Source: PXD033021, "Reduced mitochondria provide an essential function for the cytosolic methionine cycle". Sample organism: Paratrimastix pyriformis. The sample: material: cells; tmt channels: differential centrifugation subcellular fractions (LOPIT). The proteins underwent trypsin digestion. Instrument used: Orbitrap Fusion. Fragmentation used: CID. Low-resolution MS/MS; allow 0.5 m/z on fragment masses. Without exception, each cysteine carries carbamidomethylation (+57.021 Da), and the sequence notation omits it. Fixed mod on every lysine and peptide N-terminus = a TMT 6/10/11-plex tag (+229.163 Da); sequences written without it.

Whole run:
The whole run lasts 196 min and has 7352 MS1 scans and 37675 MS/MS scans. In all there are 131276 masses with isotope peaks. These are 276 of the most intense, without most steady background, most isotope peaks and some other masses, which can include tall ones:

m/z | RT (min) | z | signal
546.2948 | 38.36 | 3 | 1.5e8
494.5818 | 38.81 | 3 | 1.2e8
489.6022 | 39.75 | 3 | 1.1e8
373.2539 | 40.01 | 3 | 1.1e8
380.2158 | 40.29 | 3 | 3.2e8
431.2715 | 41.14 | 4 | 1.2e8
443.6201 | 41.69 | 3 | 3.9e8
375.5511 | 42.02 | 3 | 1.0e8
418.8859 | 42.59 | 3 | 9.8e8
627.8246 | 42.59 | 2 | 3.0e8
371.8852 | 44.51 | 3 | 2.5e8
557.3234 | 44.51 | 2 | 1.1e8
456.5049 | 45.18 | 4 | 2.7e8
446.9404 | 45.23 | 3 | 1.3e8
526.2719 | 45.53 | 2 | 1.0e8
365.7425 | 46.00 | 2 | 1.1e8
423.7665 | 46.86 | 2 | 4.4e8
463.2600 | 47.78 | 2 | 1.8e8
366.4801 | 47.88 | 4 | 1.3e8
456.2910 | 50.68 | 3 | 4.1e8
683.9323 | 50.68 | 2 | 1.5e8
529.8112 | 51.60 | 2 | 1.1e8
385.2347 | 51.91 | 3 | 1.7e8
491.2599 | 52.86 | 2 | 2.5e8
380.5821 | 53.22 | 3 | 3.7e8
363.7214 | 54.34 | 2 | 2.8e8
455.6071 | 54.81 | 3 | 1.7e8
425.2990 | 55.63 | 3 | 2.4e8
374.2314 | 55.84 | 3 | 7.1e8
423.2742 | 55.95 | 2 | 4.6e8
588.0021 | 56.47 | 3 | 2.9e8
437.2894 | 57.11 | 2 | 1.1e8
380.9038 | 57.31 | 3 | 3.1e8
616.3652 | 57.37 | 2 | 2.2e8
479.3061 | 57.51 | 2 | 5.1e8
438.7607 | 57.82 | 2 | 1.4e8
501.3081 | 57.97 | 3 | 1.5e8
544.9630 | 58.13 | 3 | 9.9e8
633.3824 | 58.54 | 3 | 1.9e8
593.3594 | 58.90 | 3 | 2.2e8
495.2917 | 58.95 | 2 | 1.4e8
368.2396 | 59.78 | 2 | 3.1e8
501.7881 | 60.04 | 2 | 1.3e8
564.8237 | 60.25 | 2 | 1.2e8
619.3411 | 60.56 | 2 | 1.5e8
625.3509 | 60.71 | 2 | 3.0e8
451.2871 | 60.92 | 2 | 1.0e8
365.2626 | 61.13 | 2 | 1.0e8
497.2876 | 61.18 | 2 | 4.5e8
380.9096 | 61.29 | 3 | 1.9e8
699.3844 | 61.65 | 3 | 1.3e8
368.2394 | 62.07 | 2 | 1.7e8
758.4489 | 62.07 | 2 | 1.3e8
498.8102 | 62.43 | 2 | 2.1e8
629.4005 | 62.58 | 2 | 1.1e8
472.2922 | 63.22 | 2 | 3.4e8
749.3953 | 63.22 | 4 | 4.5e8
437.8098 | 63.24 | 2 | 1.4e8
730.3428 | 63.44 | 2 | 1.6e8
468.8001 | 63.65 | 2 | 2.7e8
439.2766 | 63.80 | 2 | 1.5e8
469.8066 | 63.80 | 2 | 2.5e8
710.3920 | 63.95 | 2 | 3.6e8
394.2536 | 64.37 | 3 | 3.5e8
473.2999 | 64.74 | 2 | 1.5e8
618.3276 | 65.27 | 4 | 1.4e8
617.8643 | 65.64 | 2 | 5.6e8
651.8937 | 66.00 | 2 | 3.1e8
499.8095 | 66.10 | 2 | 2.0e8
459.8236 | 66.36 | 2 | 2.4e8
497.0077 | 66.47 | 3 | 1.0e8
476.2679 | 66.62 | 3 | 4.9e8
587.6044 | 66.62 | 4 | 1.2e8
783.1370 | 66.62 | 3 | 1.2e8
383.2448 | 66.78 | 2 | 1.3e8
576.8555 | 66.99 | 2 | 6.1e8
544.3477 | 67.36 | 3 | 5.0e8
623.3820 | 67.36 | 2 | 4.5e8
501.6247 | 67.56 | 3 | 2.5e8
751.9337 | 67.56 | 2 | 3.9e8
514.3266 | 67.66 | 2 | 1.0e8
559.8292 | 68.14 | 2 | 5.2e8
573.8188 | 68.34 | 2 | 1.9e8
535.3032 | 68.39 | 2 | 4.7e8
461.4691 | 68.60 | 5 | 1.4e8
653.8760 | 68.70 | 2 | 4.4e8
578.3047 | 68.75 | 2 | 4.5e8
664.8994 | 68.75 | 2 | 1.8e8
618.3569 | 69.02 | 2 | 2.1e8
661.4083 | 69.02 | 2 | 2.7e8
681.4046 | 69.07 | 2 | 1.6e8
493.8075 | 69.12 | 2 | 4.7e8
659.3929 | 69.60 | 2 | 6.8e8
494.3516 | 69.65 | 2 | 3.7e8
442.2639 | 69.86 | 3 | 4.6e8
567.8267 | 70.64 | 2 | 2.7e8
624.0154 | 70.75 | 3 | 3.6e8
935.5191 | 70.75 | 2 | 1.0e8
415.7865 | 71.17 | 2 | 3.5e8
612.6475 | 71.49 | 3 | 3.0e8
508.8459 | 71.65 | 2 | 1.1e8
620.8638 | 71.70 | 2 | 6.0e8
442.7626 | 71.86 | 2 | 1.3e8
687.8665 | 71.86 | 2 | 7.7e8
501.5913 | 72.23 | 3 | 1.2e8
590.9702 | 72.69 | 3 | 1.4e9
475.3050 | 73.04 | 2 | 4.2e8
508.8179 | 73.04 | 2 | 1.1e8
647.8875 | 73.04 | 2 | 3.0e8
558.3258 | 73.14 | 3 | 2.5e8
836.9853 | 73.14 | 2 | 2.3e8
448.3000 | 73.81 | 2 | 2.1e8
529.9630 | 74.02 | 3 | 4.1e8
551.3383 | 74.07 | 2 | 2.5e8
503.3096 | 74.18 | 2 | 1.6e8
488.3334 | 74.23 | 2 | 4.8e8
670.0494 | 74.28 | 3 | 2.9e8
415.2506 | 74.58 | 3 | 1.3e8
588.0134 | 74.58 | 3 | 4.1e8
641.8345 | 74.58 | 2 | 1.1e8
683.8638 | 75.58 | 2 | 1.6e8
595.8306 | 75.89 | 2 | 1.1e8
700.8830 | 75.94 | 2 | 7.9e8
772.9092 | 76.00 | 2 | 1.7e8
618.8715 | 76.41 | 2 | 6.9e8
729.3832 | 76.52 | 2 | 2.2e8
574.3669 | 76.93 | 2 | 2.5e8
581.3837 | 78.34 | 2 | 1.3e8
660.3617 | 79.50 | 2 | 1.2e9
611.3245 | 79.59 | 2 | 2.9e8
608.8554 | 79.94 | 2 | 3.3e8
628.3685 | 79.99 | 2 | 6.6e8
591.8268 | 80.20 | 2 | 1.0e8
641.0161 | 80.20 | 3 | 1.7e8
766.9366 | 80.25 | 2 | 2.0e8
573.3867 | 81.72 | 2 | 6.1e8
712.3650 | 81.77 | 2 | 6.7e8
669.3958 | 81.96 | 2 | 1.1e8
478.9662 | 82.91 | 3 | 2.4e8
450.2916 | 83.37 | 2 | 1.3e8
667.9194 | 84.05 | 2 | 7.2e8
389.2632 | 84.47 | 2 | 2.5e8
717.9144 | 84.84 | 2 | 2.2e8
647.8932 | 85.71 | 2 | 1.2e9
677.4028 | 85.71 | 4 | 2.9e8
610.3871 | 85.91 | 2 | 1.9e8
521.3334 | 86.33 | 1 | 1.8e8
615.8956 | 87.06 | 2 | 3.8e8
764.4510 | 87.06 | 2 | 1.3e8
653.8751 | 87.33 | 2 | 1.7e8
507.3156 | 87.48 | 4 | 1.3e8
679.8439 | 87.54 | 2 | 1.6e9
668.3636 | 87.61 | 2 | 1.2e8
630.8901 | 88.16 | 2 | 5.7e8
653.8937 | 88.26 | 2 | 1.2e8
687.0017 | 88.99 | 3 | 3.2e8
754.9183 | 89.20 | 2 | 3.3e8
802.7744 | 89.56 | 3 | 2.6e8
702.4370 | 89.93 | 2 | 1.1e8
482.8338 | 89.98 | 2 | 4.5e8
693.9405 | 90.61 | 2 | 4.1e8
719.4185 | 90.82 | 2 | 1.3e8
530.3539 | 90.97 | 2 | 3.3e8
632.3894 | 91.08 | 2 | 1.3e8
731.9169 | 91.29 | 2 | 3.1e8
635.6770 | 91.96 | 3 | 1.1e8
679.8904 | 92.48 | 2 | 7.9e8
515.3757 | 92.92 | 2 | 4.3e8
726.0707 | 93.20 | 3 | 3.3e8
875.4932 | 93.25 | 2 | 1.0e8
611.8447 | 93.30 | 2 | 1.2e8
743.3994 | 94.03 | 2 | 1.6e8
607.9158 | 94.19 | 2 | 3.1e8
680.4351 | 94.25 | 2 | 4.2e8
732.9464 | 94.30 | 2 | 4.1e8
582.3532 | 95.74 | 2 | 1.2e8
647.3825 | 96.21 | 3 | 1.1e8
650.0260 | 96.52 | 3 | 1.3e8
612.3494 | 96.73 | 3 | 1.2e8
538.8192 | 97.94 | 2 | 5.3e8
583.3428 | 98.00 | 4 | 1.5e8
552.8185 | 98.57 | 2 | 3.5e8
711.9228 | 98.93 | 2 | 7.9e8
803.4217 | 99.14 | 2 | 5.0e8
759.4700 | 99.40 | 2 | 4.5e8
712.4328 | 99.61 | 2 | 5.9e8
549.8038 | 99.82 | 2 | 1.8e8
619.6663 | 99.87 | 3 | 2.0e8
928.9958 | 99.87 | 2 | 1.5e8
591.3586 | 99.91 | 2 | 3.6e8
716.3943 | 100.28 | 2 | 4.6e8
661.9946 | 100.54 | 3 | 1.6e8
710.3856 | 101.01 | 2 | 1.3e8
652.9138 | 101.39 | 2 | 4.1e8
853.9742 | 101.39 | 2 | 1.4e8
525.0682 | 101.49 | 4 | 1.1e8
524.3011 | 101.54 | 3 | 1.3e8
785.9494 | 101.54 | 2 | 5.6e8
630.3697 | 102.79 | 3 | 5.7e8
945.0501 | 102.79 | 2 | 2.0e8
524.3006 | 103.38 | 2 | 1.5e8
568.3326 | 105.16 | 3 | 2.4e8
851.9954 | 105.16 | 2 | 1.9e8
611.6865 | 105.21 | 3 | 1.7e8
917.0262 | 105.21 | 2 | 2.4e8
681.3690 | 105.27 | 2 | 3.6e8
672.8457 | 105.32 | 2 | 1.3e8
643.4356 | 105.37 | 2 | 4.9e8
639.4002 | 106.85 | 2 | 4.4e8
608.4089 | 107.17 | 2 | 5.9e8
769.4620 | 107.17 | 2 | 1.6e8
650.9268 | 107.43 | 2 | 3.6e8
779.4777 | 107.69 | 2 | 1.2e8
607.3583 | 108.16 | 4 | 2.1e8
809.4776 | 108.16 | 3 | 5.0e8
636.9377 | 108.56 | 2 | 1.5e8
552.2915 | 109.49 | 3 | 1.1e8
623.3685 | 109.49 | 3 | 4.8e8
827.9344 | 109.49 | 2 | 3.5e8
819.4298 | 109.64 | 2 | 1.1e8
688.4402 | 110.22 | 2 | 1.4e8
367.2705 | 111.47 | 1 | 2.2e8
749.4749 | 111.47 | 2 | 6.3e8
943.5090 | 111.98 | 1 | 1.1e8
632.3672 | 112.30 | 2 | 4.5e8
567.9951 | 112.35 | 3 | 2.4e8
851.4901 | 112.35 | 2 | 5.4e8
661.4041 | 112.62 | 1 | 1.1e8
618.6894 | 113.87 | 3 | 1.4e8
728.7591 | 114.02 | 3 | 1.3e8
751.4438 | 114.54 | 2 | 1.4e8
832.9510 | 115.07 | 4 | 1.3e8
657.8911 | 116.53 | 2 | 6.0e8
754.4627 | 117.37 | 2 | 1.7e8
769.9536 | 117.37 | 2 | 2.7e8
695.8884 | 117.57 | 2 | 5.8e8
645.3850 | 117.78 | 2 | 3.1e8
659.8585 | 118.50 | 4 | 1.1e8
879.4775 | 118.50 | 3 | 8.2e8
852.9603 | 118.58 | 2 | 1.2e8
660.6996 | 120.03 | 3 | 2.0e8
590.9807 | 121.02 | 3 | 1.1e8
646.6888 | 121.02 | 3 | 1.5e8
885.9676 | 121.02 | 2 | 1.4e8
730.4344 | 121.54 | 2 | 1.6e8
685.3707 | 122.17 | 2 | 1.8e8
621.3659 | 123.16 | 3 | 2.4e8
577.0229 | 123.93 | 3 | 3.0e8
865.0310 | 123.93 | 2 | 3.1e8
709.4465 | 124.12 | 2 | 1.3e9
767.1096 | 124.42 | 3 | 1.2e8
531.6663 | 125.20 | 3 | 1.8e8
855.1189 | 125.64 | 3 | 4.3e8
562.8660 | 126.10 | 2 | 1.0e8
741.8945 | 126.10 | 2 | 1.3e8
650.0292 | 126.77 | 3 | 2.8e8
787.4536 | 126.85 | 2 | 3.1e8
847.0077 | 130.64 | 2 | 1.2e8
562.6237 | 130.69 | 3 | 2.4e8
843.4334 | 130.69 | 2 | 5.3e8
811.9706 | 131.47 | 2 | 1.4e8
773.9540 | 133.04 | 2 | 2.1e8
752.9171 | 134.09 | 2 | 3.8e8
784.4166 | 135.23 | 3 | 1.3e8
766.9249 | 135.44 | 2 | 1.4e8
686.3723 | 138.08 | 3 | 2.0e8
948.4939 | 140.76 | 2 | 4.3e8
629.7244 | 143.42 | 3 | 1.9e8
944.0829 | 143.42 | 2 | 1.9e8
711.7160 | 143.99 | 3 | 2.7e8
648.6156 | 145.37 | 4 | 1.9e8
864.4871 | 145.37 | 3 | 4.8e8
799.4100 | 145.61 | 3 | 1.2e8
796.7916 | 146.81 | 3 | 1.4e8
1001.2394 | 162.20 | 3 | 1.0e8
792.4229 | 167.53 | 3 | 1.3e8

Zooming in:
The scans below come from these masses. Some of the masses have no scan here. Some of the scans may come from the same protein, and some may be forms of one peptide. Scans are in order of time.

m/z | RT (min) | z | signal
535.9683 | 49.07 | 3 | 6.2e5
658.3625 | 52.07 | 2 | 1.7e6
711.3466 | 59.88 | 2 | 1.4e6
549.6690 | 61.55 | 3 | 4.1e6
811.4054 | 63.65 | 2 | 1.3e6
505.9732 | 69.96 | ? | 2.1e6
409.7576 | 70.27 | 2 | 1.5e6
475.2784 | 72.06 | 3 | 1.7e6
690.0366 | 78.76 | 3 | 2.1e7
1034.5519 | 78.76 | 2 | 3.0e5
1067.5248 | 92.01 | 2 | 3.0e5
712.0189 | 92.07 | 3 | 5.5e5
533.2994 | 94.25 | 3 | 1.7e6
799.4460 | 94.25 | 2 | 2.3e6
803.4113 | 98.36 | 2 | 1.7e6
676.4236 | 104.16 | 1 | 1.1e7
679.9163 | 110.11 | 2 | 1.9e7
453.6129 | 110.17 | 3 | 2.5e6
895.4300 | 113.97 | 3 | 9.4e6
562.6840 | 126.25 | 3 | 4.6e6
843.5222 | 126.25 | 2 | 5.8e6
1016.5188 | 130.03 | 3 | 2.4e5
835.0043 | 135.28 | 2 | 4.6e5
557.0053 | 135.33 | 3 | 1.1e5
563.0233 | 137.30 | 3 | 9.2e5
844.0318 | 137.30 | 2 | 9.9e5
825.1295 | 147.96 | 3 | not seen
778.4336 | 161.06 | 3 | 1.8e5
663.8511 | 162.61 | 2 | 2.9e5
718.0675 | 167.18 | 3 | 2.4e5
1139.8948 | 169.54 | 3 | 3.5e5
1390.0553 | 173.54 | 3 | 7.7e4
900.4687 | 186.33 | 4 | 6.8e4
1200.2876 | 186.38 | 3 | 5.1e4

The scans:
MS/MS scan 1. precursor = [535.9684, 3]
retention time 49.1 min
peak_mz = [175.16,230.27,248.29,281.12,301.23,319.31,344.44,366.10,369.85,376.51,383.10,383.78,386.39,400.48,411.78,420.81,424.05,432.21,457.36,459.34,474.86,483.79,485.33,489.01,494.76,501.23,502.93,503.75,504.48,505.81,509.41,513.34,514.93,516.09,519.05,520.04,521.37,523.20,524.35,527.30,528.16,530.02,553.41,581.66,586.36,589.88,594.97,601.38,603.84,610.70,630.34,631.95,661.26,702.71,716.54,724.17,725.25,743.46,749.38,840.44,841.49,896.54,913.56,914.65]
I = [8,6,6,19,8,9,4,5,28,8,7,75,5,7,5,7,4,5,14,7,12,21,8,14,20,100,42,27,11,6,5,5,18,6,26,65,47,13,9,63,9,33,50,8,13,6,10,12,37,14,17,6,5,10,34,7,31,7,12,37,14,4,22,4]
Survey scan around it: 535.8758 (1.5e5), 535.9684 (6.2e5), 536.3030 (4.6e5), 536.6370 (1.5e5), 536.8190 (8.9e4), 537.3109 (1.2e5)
Candidates:
  RPGPEPLETPQR (99%)
Protein: C3H1-type domain-containing protein (PAPYR_428, A0ABQ8UVP3)
Labelled peaks: 175.16 y1 | 319.31 b4²⁺ | 383.78 b5²⁺ | 386.39 b1 | 420.81 y7²⁺ | 432.21 b6²⁺ | 485.33 y8²⁺ | 489.01 b7²⁺ | 501.23 y4 | 530.02 precursor-H2O³⁺ | 553.41 b8²⁺ | 594.97 b9-H2O²⁺ | 603.84 b9²⁺ | 610.70 y11²⁺ | 630.34 y5 | 716.54 b11²⁺ | 743.46 y6 | 749.38 b5-NH3 | 840.44 y7 | 841.49 y7 isotope

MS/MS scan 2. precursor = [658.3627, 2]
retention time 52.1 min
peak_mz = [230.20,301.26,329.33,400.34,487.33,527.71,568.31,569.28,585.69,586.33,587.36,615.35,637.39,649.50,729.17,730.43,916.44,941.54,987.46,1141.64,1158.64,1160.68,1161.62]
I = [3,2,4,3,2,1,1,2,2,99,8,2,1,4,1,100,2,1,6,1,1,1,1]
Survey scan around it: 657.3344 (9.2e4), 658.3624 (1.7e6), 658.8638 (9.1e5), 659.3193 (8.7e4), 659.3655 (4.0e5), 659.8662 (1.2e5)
Candidates:
  VASQDPNLSR (99%)
Protein: WWE domain-containing protein (PAPYR_2623, A0ABQ8UWL8)
Labelled peaks: 301.26 a1 | 329.33 b1 | 400.34 b2 | 487.33 b3 | 568.31 y5-H2O | 569.28 y5-NH3 | 586.33 y5 | 615.35 b4 | 649.50 precursor-H2O²⁺ | 730.43 b5 | 916.44 y8 | 941.54 b7 | 987.46 y9 | 1141.64 b9

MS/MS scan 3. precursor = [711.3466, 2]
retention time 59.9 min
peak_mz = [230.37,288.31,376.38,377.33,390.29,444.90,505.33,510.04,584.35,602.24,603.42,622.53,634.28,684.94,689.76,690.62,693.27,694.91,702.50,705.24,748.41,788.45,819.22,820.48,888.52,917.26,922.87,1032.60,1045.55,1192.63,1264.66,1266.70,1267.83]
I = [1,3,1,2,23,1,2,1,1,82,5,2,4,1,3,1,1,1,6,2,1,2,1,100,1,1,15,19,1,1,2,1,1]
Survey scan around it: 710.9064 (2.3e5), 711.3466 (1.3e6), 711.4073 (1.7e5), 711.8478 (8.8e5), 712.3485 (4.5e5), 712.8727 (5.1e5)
Candidates:
  FQEADPDGTGR (99%)
Protein: Radial spoke protein 7 (PAPYR_8777, A0ABQ8UDY9)
Labelled peaks: 377.33 b1 | 390.29 y4 | 584.35 y6-H2O | 602.24 y6 | 603.42 y6 isotope | 634.28 b3 | 702.50 precursor-H2O²⁺ | 820.48 b5 | 1032.60 b7

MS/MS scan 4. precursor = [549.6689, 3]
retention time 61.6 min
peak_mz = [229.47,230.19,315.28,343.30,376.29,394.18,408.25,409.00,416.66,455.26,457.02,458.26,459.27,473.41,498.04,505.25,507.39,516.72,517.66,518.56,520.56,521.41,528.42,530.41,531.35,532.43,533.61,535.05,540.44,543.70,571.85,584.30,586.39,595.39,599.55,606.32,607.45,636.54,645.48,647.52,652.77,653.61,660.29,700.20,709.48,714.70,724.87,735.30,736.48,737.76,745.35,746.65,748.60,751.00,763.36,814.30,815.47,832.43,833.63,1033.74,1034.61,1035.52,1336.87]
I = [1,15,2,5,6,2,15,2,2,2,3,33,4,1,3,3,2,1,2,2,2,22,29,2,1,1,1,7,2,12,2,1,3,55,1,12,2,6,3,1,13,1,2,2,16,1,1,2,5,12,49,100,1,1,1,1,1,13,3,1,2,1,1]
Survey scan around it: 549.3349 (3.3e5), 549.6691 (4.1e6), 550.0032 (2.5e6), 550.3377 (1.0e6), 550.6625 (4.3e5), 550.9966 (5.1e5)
Candidates:
  IDKPETEK (99%)
Protein: 6-phosphogluconate dehydrogenase, decarboxylating (PAPYR_3116, A0ABQ8UR16)
Labelled peaks: 343.30 b1 | 376.29 y1 | 408.25 b3²⁺ or y5-NH3²⁺ | 457.02 b4²⁺ | 458.26 b2 | 459.27 b2 isotope | 505.25 y2 | 521.41 b5²⁺ | 543.70 precursor-H2O³⁺ | 571.85 b6²⁺ | 586.39 y6-H2O²⁺ | 595.39 y6²⁺ | 606.32 y3 | 607.45 y3 isotope | 636.54 b7²⁺ | 652.77 y7²⁺ | 832.43 y5

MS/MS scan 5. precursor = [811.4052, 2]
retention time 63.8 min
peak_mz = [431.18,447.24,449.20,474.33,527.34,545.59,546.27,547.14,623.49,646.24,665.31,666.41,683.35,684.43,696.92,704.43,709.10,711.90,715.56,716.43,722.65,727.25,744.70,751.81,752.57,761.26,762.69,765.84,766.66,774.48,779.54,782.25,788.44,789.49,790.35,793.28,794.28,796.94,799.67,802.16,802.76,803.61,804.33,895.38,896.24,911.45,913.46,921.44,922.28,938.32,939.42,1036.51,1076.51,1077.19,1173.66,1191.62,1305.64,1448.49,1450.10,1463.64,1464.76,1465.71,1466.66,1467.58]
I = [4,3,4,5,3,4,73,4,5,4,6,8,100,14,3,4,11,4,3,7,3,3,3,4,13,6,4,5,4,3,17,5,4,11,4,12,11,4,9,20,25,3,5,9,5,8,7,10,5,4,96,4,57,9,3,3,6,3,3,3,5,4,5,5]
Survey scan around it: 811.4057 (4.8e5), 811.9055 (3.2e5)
Candidates:
  SNDYTEPPSVAGR (99%)
Protein: WWE domain-containing protein (PAPYR_2623, A0ABQ8UWL8)
Labelled peaks: 431.18 b2 | 546.27 b3 | 547.14 b3 isotope | 665.31 y7-H2O | 666.41 y7-NH3 | 683.35 y7 | 684.43 y7 isotope | 793.28 b5-NH3 | 802.16 precursor-H2O²⁺ | 895.38 y9-H2O | 896.24 y9-H2O isotope | 911.45 a6 | 913.46 y9 | 921.44 b6-H2O | 922.28 b6-H2O isotope | 939.42 b6 | 1036.51 b7 | 1076.51 y10 | 1191.62 y11 | 1305.64 y12

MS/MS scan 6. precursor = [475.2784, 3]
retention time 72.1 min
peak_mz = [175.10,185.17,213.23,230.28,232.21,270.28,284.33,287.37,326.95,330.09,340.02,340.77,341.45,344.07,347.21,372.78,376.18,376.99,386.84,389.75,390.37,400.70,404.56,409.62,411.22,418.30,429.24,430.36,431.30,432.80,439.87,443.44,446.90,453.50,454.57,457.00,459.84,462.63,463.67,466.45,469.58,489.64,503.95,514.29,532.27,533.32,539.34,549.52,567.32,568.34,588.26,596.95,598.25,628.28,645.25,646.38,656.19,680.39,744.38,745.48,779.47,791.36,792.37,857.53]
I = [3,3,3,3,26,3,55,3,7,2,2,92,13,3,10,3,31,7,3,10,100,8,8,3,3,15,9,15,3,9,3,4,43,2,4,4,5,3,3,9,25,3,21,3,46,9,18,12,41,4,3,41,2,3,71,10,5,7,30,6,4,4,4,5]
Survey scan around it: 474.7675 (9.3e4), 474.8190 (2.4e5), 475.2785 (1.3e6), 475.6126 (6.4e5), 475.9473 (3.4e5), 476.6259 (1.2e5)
Candidates:
  TVHLVLNAN[+0.9840]GR (99%)
Protein: Phospholipase D (PAPYR_1545, A0ABQ8URV9)
Labelled peaks: 175.10 y1 | 232.21 y2 | 284.33 b3²⁺ | 340.77 b4²⁺ | 347.21 y3 | 372.78 y7²⁺ | 390.37 b5²⁺ | 418.30 y4 | 429.24 y8²⁺ | 430.36 b2 | 431.30 b2 isotope | 446.90 b6²⁺ | 469.58 precursor-H2O³⁺ | 503.95 b7²⁺ | 532.27 y5 | 533.32 y5 isotope | 539.34 a3 or b8²⁺ | 567.32 b3 | 568.34 b3 isotope | 596.95 b9²⁺ | 645.25 y6 | 646.38 y6 isotope | 680.39 b4 | 744.38 y7 | 745.48 y7 isotope | 779.47 b5 | 857.53 y8

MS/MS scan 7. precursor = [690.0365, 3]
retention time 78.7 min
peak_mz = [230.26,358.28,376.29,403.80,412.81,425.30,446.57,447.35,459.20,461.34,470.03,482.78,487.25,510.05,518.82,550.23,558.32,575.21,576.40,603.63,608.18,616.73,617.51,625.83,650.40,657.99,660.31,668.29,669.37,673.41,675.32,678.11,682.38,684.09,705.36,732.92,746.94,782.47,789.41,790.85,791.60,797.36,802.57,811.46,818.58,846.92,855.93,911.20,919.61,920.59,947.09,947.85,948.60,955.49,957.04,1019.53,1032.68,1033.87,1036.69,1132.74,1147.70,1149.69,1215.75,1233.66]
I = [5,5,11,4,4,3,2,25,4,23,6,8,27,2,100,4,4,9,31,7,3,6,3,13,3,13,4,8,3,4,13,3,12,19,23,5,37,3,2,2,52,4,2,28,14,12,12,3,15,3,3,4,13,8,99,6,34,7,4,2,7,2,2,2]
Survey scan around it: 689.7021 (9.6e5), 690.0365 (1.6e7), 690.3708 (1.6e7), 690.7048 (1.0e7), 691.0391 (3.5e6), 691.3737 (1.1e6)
Candidates:
  QEYRDDLTLEEAK (99%)
Protein: Proteasome subunit alpha type (PAPYR_10613, A0ABQ8UAK2)
Labelled peaks: 376.29 y1 | 403.80 b4²⁺ | 447.35 y2 | 461.34 b5²⁺ | 487.25 b2 | 518.82 b6²⁺ | 558.32 y3-H2O | 575.21 b7²⁺ | 576.40 y3 | 625.83 b8²⁺ | 650.40 b3 | 673.41 b9-H2O²⁺ | 682.38 b9²⁺ | 684.09 precursor-H2O³⁺ | 705.36 y4 | 746.94 b10²⁺ | 782.47 y11-H2O²⁺ | 789.41 b4-NH3 | 791.60 y11²⁺ | 811.46 b11²⁺ | 818.58 y5 | 846.92 b12²⁺ or y12-H2O²⁺ | 855.93 y12²⁺ | 919.61 y6 | 920.59 y6 isotope | 1019.53 b6-NH3 | 1032.68 y7 | 1033.87 y7 isotope | 1147.70 y8 | 1149.69 b7 | 1233.66 b8-NH3

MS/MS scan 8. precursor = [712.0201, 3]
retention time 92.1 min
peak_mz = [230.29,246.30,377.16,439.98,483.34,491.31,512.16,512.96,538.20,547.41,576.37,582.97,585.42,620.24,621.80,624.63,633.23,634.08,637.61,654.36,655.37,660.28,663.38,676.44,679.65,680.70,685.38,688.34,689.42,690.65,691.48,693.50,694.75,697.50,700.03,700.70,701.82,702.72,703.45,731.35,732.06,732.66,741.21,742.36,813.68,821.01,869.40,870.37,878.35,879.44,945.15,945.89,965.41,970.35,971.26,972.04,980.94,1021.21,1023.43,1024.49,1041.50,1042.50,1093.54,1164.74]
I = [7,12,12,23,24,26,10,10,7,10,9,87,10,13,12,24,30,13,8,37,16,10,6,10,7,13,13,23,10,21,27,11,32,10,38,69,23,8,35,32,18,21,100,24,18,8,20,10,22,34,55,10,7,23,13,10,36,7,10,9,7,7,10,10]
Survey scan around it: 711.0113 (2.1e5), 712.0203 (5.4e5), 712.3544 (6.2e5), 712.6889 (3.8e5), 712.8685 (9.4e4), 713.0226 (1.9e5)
Candidates:
  TTEVAFSQATQSYNMAR (99%)
Protein: Clathrin heavy chain (PAPYR_3055, A0ABQ8UVL9)
Labelled peaks: 246.30 y2 or y4²⁺ | 377.16 y3 | 491.31 y4 | 538.20 b8-H2O²⁺ | 547.41 b8²⁺ | 576.37 y10-H2O²⁺ | 582.97 b9²⁺ | 585.42 y10²⁺ | 633.23 b10²⁺ | 654.36 y5 | 655.37 y5 isotope | 660.28 b4 | 688.34 b11-H2O²⁺ | 697.50 b11²⁺ | 731.35 b5 | 732.06 b12-H2O²⁺ | 741.21 y6 | 742.36 y6 isotope | 869.40 y7 | 870.37 y7 isotope | 878.35 b6 | 879.44 b14²⁺ | 945.15 b15²⁺ | 965.41 b7 | 970.35 y8 | 971.26 y8 isotope | 980.94 b16²⁺ | 1041.50 y9 | 1093.54 b8 | 1164.74 b9

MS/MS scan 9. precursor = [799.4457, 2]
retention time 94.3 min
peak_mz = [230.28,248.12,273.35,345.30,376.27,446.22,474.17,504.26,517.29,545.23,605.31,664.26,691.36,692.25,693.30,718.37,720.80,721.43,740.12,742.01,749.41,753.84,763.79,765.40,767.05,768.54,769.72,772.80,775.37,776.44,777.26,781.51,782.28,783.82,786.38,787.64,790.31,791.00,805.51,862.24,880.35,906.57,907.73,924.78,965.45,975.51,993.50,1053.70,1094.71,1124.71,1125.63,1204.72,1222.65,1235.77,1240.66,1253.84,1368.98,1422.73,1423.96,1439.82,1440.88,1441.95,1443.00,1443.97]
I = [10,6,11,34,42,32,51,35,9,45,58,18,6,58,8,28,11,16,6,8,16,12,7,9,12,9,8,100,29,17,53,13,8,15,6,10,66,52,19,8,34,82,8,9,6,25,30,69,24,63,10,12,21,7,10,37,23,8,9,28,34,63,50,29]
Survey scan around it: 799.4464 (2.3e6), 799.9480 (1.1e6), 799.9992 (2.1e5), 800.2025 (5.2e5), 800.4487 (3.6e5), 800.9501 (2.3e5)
Candidates:
  DEAFTSLTQK (99%)
Protein: Clathrin heavy chain (PAPYR_3055, A0ABQ8UVL9)
Labelled peaks: 345.30 b1 | 376.27 y1 | 446.22 a2 | 474.17 b2 | 504.26 y2 | 517.29 a3 | 545.23 b3 | 605.31 y3 | 664.26 a4 | 692.25 b4 | 693.30 b4 isotope | 718.37 y4 | 765.40 a5 | 775.37 b5-H2O | 776.44 b5-H2O isotope | 790.31 precursor-H2O²⁺ | 805.51 y5 | 880.35 b6 | 906.57 y6 | 907.73 y6 isotope | 965.45 a7 | 975.51 b7-H2O | 993.50 b7 | 1053.70 y7 | 1094.71 b8 | 1124.71 y8 | 1125.63 y8 isotope | 1204.72 b9-H2O | 1222.65 b9 | 1235.77 y9-H2O | 1253.84 y9

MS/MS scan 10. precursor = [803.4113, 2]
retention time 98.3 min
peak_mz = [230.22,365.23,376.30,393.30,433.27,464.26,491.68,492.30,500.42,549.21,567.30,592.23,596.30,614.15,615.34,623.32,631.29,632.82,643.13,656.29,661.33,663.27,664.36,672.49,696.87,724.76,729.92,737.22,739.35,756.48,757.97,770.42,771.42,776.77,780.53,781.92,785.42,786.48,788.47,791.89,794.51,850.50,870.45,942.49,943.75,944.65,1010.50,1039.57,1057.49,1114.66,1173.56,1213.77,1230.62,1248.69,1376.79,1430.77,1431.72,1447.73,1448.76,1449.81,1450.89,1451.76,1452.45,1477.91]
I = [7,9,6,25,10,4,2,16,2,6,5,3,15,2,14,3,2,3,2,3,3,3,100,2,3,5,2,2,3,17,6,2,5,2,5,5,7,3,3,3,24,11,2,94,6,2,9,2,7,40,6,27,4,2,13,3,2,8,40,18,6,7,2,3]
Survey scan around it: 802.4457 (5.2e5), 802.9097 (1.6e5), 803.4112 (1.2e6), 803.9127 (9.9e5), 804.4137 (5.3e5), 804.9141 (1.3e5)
Candidates:
  YVGDWCYGK (99%)
Protein: Phosphatidylinositol-4-phosphate 5-kinase (PAPYR_9954, A0ABQ8U762)
Labelled peaks: 365.23 a1 | 376.30 y1 | 393.30 b1 | 433.27 y2 | 464.26 a2 | 492.30 b2 | 596.30 y3 | 664.36 b4 | 739.35 y4-NH3 | 756.48 y4 | 794.51 precursor-H2O²⁺ | 850.50 b5 | 942.49 y5 | 1010.50 b6 | 1039.57 y6-H2O | 1057.49 y6 | 1114.66 y7 | 1173.56 b7 | 1213.77 y8 | 1230.62 b8

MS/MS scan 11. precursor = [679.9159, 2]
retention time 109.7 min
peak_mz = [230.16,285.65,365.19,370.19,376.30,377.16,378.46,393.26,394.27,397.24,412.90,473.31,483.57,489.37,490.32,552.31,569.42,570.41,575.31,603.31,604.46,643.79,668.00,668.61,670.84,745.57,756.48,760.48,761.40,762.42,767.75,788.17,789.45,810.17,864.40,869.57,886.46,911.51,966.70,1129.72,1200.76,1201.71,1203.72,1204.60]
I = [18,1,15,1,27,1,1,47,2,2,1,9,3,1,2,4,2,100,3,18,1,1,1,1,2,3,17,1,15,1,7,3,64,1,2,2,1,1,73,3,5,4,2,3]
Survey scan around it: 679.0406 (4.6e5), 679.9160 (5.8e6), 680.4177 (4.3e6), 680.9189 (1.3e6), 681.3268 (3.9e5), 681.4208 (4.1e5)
Candidates:
  YPLWPPK (99%)
Protein: Integral membrane protein (PAPYR_8912, A0ABQ8UC55)
Labelled peaks: 365.19 a1 | 376.30 y1 | 377.16 y1 isotope | 393.26 b1 | 394.27 b1 isotope | 473.31 y2 | 490.32 b2 | 552.31 y3-H2O | 570.41 y3 | 575.31 a3 | 603.31 b3 | 604.46 b3 isotope | 670.84 precursor-H2O²⁺ | 756.48 y4 | 761.40 a4 | 789.45 b4 | 966.70 y6

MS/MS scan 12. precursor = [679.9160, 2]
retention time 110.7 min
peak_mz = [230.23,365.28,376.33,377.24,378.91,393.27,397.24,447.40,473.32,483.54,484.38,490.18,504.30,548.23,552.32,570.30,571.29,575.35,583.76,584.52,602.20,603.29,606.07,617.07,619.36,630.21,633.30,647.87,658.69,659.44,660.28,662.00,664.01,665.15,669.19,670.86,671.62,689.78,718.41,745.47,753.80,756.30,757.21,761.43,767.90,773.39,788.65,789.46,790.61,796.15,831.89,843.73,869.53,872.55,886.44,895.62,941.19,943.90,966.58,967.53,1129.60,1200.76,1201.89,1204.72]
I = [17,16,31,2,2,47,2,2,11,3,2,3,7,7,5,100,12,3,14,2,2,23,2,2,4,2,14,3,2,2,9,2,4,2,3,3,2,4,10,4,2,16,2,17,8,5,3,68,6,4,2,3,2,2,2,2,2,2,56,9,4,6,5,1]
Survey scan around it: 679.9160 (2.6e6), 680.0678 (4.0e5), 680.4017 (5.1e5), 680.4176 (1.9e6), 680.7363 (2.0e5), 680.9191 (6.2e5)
The same precursor as scan 11. Shared peaks include scan 11's b2, b3, b4, y1, y2, y3, y4 and y6.
Candidates:
  YPLWPPK (99%)
Protein: Integral membrane protein (PAPYR_8912, A0ABQ8UC55)
Labelled peaks: 365.28 a1 | 376.33 y1 | 377.24 y1 isotope | 378.91 y4²⁺ | 393.27 b1 | 473.32 y2 | 490.18 b2 | 552.32 y3-H2O | 570.30 y3 | 571.29 y3 isotope | 575.35 a3 | 603.29 b3 | 670.86 precursor-H2O²⁺ | 756.30 y4 | 757.21 y4 isotope | 761.43 a4 | 789.46 b4 | 790.61 b4 isotope | 869.53 y5 | 886.44 b5 | 966.58 y6 | 967.53 y6 isotope

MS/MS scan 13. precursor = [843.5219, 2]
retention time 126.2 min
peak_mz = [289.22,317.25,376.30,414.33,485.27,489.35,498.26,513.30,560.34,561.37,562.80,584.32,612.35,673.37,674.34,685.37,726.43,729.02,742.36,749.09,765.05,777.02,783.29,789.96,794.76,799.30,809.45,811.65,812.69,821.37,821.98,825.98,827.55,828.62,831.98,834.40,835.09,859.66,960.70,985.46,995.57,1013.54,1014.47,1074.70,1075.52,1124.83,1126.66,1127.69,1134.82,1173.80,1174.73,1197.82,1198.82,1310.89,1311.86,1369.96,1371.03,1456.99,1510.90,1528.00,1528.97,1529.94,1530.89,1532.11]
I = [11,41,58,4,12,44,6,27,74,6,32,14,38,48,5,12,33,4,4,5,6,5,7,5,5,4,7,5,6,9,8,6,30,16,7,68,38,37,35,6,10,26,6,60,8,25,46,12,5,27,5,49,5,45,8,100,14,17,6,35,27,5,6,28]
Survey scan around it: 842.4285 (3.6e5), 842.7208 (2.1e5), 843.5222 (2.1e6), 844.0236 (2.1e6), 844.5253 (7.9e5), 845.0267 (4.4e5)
Candidates:
  SPVVNTWLAIK (99%)
Protein: CDP-diacylglycerol--inositol 3-phosphatidyltransferase (PAPYR_1205, A0ABQ8USD7)
Labelled peaks: 289.22 a1 | 317.25 b1 | 376.30 y1 | 414.33 b2 | 485.27 a3 | 489.35 y2 | 513.30 b3 | 560.34 y3 | 561.37 y3 isotope | 584.32 a4 | 612.35 b4 | 673.37 y4 | 674.34 y4 isotope | 685.37 y10²⁺ | 726.43 b5 | 809.45 b6-H2O | 827.55 b6 | 828.62 b6 isotope | 834.40 precursor-H2O²⁺ | 859.66 y5 | 960.70 y6 | 995.57 b7-H2O | 1013.54 b7 | 1014.47 b7 isotope | 1074.70 y7 | 1075.52 y7 isotope | 1126.66 b8 | 1127.69 b8 isotope | 1173.80 y8 | 1174.73 y8 isotope | 1197.82 b9 | 1198.82 b9 isotope | 1310.89 b10 | 1311.86 b10 isotope | 1369.96 y10 | 1371.03 y10 isotope

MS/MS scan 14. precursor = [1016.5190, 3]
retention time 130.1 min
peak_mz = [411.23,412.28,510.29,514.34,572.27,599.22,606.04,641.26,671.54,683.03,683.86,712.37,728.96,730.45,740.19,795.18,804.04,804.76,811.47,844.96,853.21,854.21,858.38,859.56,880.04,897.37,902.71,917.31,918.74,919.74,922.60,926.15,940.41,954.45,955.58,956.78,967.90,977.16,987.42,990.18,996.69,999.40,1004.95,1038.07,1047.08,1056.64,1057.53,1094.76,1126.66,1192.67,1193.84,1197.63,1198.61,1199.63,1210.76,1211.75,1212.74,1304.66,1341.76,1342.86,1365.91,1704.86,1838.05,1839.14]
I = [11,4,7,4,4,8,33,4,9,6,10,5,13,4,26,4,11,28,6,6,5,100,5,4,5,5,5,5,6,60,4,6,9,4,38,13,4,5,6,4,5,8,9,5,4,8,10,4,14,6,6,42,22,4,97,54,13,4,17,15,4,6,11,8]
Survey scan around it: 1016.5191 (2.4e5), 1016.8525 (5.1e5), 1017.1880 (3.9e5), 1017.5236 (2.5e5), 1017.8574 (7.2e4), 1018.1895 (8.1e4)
Candidates: no peptide assigned

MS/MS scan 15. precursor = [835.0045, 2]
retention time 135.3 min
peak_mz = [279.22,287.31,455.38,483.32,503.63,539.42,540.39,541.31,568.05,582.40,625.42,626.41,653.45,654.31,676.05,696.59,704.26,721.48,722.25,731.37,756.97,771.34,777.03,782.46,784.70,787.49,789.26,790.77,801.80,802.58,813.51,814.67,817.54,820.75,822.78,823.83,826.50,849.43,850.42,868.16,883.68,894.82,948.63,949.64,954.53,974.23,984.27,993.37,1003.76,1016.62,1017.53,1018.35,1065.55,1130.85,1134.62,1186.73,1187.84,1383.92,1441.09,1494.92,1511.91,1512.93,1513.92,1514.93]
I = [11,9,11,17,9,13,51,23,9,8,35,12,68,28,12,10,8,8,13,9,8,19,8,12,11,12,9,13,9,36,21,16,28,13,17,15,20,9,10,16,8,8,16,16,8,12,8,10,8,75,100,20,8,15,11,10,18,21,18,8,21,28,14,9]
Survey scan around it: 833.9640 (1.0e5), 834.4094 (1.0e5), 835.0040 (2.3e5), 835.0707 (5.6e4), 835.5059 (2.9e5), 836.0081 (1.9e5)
Candidates:
  GPVGLPVVGAGFLTR (99%)
Protein: C3H1-type domain-containing protein (PAPYR_428, A0ABQ8UVP3)
Labelled peaks: 287.31 b1 | 455.38 a3 | 483.32 b3 | 540.39 b4 | 541.31 b4 isotope | 625.42 a5 | 653.45 b5 | 654.31 b5 isotope | 721.48 y7 | 849.43 b7 | 948.63 b8 | 1016.62 y10 | 1186.73 y12 | 1494.92 b14

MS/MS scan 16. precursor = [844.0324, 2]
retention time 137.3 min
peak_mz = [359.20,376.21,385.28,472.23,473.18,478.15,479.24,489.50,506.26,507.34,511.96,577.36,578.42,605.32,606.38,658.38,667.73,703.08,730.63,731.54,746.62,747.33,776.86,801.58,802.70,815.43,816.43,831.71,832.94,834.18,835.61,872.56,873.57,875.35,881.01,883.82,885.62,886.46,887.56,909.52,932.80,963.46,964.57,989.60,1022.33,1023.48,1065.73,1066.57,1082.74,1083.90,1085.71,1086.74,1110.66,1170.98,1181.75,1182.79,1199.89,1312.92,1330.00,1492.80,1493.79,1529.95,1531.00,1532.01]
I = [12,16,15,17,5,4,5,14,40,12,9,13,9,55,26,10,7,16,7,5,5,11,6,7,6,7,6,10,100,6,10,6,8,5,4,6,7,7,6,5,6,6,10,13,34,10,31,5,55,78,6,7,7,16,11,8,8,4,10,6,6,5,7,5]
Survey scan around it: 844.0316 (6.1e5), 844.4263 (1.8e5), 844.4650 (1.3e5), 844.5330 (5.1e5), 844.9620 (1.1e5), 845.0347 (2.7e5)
Candidates:
  EFVPIAAQILK (99%)
Protein: Radial spoke protein 7 (PAPYR_8777, A0ABQ8UDY9)
Labelled peaks: 359.20 b1 | 376.21 y1 | 472.23 y2-NH3 | 473.18 y2-NH3 isotope | 478.15 a2 | 489.50 y2 | 506.26 b2 | 507.34 b2 isotope | 577.36 a3 | 605.32 b3 | 606.38 b3 isotope | 730.63 y4 | 801.58 y5 | 815.43 b5 | 872.56 y6 | 886.46 b6 | 1082.74 y8 | 1085.71 b8 | 1181.75 y9 | 1182.79 y9 isotope

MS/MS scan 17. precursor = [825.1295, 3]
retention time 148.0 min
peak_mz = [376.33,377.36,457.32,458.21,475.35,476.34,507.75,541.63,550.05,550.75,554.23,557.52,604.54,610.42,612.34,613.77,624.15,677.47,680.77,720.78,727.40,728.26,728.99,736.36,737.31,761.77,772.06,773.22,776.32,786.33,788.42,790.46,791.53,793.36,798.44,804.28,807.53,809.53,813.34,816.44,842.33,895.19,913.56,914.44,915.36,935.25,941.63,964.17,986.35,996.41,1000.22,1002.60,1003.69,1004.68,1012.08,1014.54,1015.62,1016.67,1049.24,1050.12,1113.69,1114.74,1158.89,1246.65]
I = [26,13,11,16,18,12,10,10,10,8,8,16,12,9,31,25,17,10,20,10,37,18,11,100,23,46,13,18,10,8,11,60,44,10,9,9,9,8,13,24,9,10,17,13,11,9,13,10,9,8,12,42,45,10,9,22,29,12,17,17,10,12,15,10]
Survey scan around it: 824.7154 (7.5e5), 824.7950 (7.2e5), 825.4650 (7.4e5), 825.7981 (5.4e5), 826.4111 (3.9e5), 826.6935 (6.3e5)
Candidates:
  FINSVPDPFLVTWDHVK isolated at M+1 (99%)
Protein: G protein gamma domain-containing protein (PAPYR_4966, A0ABQ8UIW3)
Labelled peaks: 376.33 y1 | 457.32 y2-H2O or y5²⁺ | 475.35 y2 | 507.75 y6²⁺ | 557.52 y7²⁺ | 612.34 y3 | 613.77 y8²⁺ | 727.40 y4 | 728.26 y4 isotope | 736.36 y10²⁺ | 790.46 b5 | 793.36 y11²⁺ | 913.56 y5 | 935.25 y14²⁺ | 1002.60 b7 | 1014.54 y6 | 1049.24 b16²⁺ | 1113.69 y7 | 1246.65 b9

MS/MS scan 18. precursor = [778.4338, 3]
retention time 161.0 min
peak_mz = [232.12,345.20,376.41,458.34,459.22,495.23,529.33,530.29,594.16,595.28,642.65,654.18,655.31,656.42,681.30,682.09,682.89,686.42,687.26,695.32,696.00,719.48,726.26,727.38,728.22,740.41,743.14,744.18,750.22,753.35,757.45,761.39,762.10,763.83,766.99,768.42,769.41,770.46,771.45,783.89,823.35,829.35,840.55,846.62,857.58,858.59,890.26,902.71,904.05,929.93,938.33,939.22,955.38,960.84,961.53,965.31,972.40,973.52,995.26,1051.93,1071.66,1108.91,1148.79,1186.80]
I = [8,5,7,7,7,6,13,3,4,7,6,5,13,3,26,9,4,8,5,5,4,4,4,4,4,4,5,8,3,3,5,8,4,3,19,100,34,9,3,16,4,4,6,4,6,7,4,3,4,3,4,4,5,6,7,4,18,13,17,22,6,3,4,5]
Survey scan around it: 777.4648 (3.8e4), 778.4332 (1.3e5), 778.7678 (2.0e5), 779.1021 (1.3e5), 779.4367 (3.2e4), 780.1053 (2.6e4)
Candidates:
  NDPVLPPWNVDNTLALLGR (99%)
Protein: Serine esterase (PAPYR_11752, A0ABQ8U343)
Labelled peaks: 232.12 y2 | 345.20 y3 | 458.34 y4 | 459.22 b2 | 529.33 y5 | 530.29 y5 isotope | 655.31 b4 | 656.42 b4 isotope | 681.30 b10²⁺ | 686.42 y12²⁺ | 768.42 b5 | 769.41 b5 isotope | 783.89 y14²⁺ | 857.58 y8 | 972.40 y9 | 973.52 y9 isotope | 995.26 b16²⁺ | 1051.93 b17²⁺ | 1071.66 y10

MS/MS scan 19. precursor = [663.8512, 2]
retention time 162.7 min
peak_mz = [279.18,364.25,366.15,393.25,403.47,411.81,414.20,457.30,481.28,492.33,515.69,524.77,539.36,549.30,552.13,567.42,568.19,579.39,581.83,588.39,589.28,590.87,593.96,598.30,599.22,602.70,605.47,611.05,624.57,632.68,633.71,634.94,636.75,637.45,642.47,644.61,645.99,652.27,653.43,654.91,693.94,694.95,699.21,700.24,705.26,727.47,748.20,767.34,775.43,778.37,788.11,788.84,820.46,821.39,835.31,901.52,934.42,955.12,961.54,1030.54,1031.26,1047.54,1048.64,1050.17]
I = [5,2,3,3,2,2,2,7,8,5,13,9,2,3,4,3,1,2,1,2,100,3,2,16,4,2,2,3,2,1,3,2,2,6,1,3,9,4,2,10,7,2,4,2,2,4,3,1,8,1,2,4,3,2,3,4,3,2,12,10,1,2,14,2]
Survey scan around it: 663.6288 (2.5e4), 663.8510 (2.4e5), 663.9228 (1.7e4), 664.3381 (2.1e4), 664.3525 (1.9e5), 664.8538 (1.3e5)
Candidates:
  YVGPEWSFL (99%)
Protein: Phospholipase D (PAPYR_1545, A0ABQ8URV9)
Labelled peaks: 279.18 y2 | 366.15 y3 | 393.25 b1 | 492.33 b2 | 549.30 b3 | 654.91 precursor-H2O²⁺ | 775.43 b5 | 835.31 y7 | 934.42 y8 | 961.54 b6 | 1030.54 b7-H2O | 1048.64 b7

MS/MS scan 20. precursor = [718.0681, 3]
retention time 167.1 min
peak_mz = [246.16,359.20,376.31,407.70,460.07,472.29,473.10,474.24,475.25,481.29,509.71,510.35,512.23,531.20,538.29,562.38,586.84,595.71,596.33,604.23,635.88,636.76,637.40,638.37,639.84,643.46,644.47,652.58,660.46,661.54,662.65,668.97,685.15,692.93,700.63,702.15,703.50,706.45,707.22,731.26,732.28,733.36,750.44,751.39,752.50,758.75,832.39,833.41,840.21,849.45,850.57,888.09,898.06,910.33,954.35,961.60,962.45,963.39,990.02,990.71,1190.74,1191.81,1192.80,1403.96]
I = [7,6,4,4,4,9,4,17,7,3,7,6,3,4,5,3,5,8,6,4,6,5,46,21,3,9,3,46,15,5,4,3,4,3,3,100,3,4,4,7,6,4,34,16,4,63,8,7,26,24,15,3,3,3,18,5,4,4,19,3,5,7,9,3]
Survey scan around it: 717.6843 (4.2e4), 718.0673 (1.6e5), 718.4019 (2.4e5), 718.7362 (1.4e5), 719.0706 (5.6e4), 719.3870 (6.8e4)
Candidates:
  FLAVATEGGDLVLYDLAR (99%)
Protein: Clathrin heavy chain (PAPYR_3055, A0ABQ8UVL9)
Labelled peaks: 246.16 y2 | 359.20 y3 | 472.29 b2-H2O | 473.10 b2-H2O isotope | 474.24 y4 | 475.25 y4 isotope | 538.29 b9²⁺ | 586.84 b10-H2O²⁺ | 637.40 y5 | 638.37 y5 isotope | 643.46 b11-H2O²⁺ | 652.58 b11²⁺ | 660.46 b4 | 661.54 b4 isotope | 692.93 b12-H2O²⁺ | 702.15 b12²⁺ | 750.44 y6 | 751.39 y6 isotope | 758.75 b13²⁺ | 840.21 b14²⁺ | 849.45 y7 | 850.57 y7 isotope | 954.35 b16²⁺ | 961.60 b7 | 990.02 b17²⁺ | 1190.74 b10

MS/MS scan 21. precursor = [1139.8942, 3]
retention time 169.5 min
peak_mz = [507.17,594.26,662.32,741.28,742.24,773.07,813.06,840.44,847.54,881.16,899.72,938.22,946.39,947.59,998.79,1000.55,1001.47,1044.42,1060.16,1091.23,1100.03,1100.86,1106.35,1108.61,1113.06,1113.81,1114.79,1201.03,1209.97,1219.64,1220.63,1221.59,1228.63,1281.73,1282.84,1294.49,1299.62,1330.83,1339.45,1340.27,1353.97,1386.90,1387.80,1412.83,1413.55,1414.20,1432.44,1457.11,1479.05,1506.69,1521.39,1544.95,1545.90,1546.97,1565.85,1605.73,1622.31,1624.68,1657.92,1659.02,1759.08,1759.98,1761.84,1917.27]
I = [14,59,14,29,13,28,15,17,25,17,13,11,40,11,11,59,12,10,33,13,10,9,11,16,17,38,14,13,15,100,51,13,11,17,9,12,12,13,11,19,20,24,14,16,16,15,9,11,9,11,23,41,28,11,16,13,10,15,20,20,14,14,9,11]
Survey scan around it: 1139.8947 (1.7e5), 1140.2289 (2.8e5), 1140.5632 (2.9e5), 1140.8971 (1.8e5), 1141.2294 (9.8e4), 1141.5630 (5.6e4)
Candidates:
  TYPAGQVCLPDILTGTDSGELCVFSFANR (99%)
Protein: Clathrin heavy chain (PAPYR_3055, A0ABQ8UVL9)
Labelled peaks: 507.17 y4 | 594.26 y5 | 662.32 b4 | 741.28 y6 | 742.24 y6 isotope | 840.44 y7 | 847.54 b6 | 881.16 y16²⁺ | 899.72 b15-H2O²⁺ | 946.39 b7 | 947.59 b7 isotope | 1000.55 y8 | 1001.47 y8 isotope | 1060.16 b18²⁺ | 1091.23 y20-H2O²⁺ | 1100.03 y20²⁺ | 1113.81 y9 | 1114.79 y9 isotope | 1209.97 b21²⁺ | 1219.64 b9 | 1220.63 b9 isotope | 1299.62 y11 | 1339.45 b23²⁺ | 1386.90 y12 | 1387.80 y12 isotope | 1412.83 b24²⁺ | 1414.20 y26²⁺ | 1622.31 b28²⁺ | 1657.92 b13 | 1659.02 b13 isotope | 1759.08 b14 | 1759.98 b14 isotope

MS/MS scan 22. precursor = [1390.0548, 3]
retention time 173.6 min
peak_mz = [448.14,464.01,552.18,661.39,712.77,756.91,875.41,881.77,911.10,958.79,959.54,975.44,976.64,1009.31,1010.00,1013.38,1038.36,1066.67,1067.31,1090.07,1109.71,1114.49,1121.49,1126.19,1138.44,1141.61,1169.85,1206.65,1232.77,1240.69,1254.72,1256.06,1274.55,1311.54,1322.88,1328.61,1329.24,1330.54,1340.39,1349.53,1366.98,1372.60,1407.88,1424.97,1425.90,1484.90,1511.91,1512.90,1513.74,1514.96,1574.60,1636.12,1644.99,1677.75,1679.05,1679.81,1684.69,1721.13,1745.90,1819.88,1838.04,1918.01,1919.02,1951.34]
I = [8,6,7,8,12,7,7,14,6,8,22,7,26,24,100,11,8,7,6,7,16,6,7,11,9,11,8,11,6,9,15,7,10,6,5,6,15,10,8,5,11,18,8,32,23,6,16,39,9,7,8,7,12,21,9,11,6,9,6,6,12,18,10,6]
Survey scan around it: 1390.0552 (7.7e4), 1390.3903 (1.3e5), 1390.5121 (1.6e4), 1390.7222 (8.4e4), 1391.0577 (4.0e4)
Candidates:
  TNGFTYVELGLSPDLLSITPAAGPQDAATGVTLSGSNFR isolated at M+1 (90%)
Protein: Phospholipase D (PAPYR_1545, A0ABQ8URV9)
Labelled peaks: 881.77 y8 | 1109.71 y23²⁺ | 1126.19 b19²⁺ | 1138.44 y11 | 1141.61 b8 | 1254.72 b9 | 1274.55 b23²⁺ | 1322.88 b24²⁺ | 1328.61 y27²⁺ | 1372.60 y28²⁺ | 1407.88 b11-NH3 | 1424.97 b11 | 1425.90 b11 isotope | 1511.91 b12 | 1677.75 y17 | 1819.88 y19

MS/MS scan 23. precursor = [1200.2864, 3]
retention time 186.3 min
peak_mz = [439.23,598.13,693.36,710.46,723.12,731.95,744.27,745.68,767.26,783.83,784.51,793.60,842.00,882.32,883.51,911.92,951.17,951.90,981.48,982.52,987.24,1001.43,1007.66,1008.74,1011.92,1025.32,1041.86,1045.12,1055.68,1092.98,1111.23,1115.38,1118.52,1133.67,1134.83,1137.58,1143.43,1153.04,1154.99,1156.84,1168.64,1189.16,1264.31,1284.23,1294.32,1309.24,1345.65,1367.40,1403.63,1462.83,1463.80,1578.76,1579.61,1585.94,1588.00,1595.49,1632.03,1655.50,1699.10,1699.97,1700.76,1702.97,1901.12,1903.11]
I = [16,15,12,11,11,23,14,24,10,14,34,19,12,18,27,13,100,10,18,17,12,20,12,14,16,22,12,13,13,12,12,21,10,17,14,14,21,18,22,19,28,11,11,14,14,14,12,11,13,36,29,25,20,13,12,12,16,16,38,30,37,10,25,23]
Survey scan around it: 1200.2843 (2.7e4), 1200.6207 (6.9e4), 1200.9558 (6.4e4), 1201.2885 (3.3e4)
Candidates:
  VTAGDAIDAINDSLLPILDPGDIVVDGGNSNYR (90%)
Protein: 6-phosphogluconate dehydrogenase, decarboxylating (PAPYR_3116, A0ABQ8UR16)
Labelled peaks: 693.36 y6-NH3 or b12²⁺ | 710.46 y6 | 731.95 y14²⁺ | 767.26 y7 | 882.32 y8 | 951.17 y18²⁺ | 981.48 y9 | 1007.66 y19²⁺ | 1011.92 b18²⁺ | 1156.84 b10 | 1462.83 y14 | 1585.94 b14 | 1699.10 b15 | 1699.97 b15 isotope | 1901.12 y18

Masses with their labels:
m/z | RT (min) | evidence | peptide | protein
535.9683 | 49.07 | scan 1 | RPGPEPLETPQR | C3H1-type domain-containing protein (A0ABQ8UVP3)
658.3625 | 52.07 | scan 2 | VASQDPNLSR | WWE domain-containing protein (A0ABQ8UWL8)
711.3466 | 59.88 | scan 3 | FQEADPDGTGR | Radial spoke protein 7 (A0ABQ8UDY9)
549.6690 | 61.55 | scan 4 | IDKPETEK | 6-phosphogluconate dehydrogenase, decarboxylating (A0ABQ8UR16)
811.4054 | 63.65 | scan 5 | SNDYTEPPSVAGR | WWE domain-containing protein (A0ABQ8UWL8)
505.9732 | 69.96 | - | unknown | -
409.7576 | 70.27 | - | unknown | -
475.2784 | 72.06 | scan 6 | TVHLVLNAN[+0.9840]GR | Phospholipase D (A0ABQ8URV9)
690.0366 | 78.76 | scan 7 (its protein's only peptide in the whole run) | QEYRDDLTLEEAK | Proteasome subunit alpha type (A0ABQ8UAK2) (rests on one peptide)
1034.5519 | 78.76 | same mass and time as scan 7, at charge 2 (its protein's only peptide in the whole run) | QEYRDDLTLEEAK | Proteasome subunit alpha type (A0ABQ8UAK2) (rests on one peptide)
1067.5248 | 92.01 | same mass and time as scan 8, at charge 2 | TTEVAFSQATQSYNMAR | Clathrin heavy chain (A0ABQ8UVL9)
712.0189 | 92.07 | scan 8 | TTEVAFSQATQSYNMAR | Clathrin heavy chain (A0ABQ8UVL9)
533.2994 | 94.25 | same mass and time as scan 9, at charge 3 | DEAFTSLTQK | Clathrin heavy chain (A0ABQ8UVL9)
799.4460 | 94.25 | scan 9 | DEAFTSLTQK | Clathrin heavy chain (A0ABQ8UVL9)
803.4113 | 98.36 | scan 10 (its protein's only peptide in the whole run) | YVGDWCYGK | Phosphatidylinositol-4-phosphate 5-kinase (A0ABQ8U762) (rests on one peptide)
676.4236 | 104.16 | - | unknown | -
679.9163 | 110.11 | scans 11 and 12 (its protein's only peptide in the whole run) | YPLWPPK | Integral membrane protein (A0ABQ8UC55) (rests on one peptide)
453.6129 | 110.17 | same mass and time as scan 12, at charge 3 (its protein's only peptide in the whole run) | YPLWPPK | Integral membrane protein (A0ABQ8UC55) (rests on one peptide)
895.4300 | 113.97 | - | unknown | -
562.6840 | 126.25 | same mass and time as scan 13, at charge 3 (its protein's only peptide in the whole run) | SPVVNTWLAIK | CDP-diacylglycerol--inositol 3-phosphatidyltransferase (A0ABQ8USD7) (rests on one peptide)
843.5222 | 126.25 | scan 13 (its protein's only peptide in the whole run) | SPVVNTWLAIK | CDP-diacylglycerol--inositol 3-phosphatidyltransferase (A0ABQ8USD7) (rests on one peptide)
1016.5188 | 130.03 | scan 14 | unknown | -
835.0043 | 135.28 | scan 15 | GPVGLPVVGAGFLTR | C3H1-type domain-containing protein (A0ABQ8UVP3)
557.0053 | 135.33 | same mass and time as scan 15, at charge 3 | GPVGLPVVGAGFLTR | C3H1-type domain-containing protein (A0ABQ8UVP3)
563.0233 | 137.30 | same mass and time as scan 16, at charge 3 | EFVPIAAQILK | Radial spoke protein 7 (A0ABQ8UDY9)
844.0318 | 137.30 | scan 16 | EFVPIAAQILK | Radial spoke protein 7 (A0ABQ8UDY9)
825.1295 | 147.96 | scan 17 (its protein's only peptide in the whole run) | FINSVPDPFLVTWDHVK isolated at M+1 | G protein gamma domain-containing protein (A0ABQ8UIW3) (rests on one peptide)
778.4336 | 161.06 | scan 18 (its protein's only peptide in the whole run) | NDPVLPPWNVDNTLALLGR | Serine esterase (A0ABQ8U343) (rests on one peptide)
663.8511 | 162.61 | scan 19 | YVGPEWSFL | Phospholipase D (A0ABQ8URV9)
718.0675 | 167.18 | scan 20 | FLAVATEGGDLVLYDLAR | Clathrin heavy chain (A0ABQ8UVL9)
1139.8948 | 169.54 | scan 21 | TYPAGQVCLPDILTGTDSGELCVFSFANR | Clathrin heavy chain (A0ABQ8UVL9)
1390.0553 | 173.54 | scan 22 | TNGFTYVELGLSPDLLSITPAAGPQDAATGVTLSGSNFR isolated at M+1 | Phospholipase D (A0ABQ8URV9)
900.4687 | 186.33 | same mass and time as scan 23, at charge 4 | VTAGDAIDAINDSLLPILDPGDIVVDGGNSNYR | 6-phosphogluconate dehydrogenase, decarboxylating (A0ABQ8UR16)
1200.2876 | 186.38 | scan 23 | VTAGDAIDAINDSLLPILDPGDIVVDGGNSNYR | 6-phosphogluconate dehydrogenase, decarboxylating (A0ABQ8UR16)

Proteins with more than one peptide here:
- Scans 1 and 15: 2 peptides of C3H1-type domain-containing protein (PAPYR_428, A0ABQ8UVP3). These scans cover residues 640-654 and 1522-1533 of its 3160 residues.
- Scans 2 and 5: 2 peptides of WWE domain-containing protein (PAPYR_2623, A0ABQ8UWL8). These scans cover residues 308-330 of its 419 residues.
- Scans 3 and 16: 2 peptides of Radial spoke protein 7 (PAPYR_8777, A0ABQ8UDY9). These scans cover residues 113-123 and 158-168 of its 418 residues.
- Scans 4 and 23: 2 peptides of 6-phosphogluconate dehydrogenase, decarboxylating (PAPYR_3116, A0ABQ8UR16). These scans cover residues 247-279 and 634-641 of its 651 residues.
- Scans 6, 19 and 22: 3 peptides of Phospholipase D (PAPYR_1545, A0ABQ8URV9). These scans cover residues 144-152, 2148-2158 and 2540-2578 of its 3016 residues.
- Scans 8, 9, 20 and 21: 4 peptides of Clathrin heavy chain (PAPYR_3055, A0ABQ8UVL9). These scans cover residues 191-207, 221-249, 443-452 and 500-517 of its 580 residues.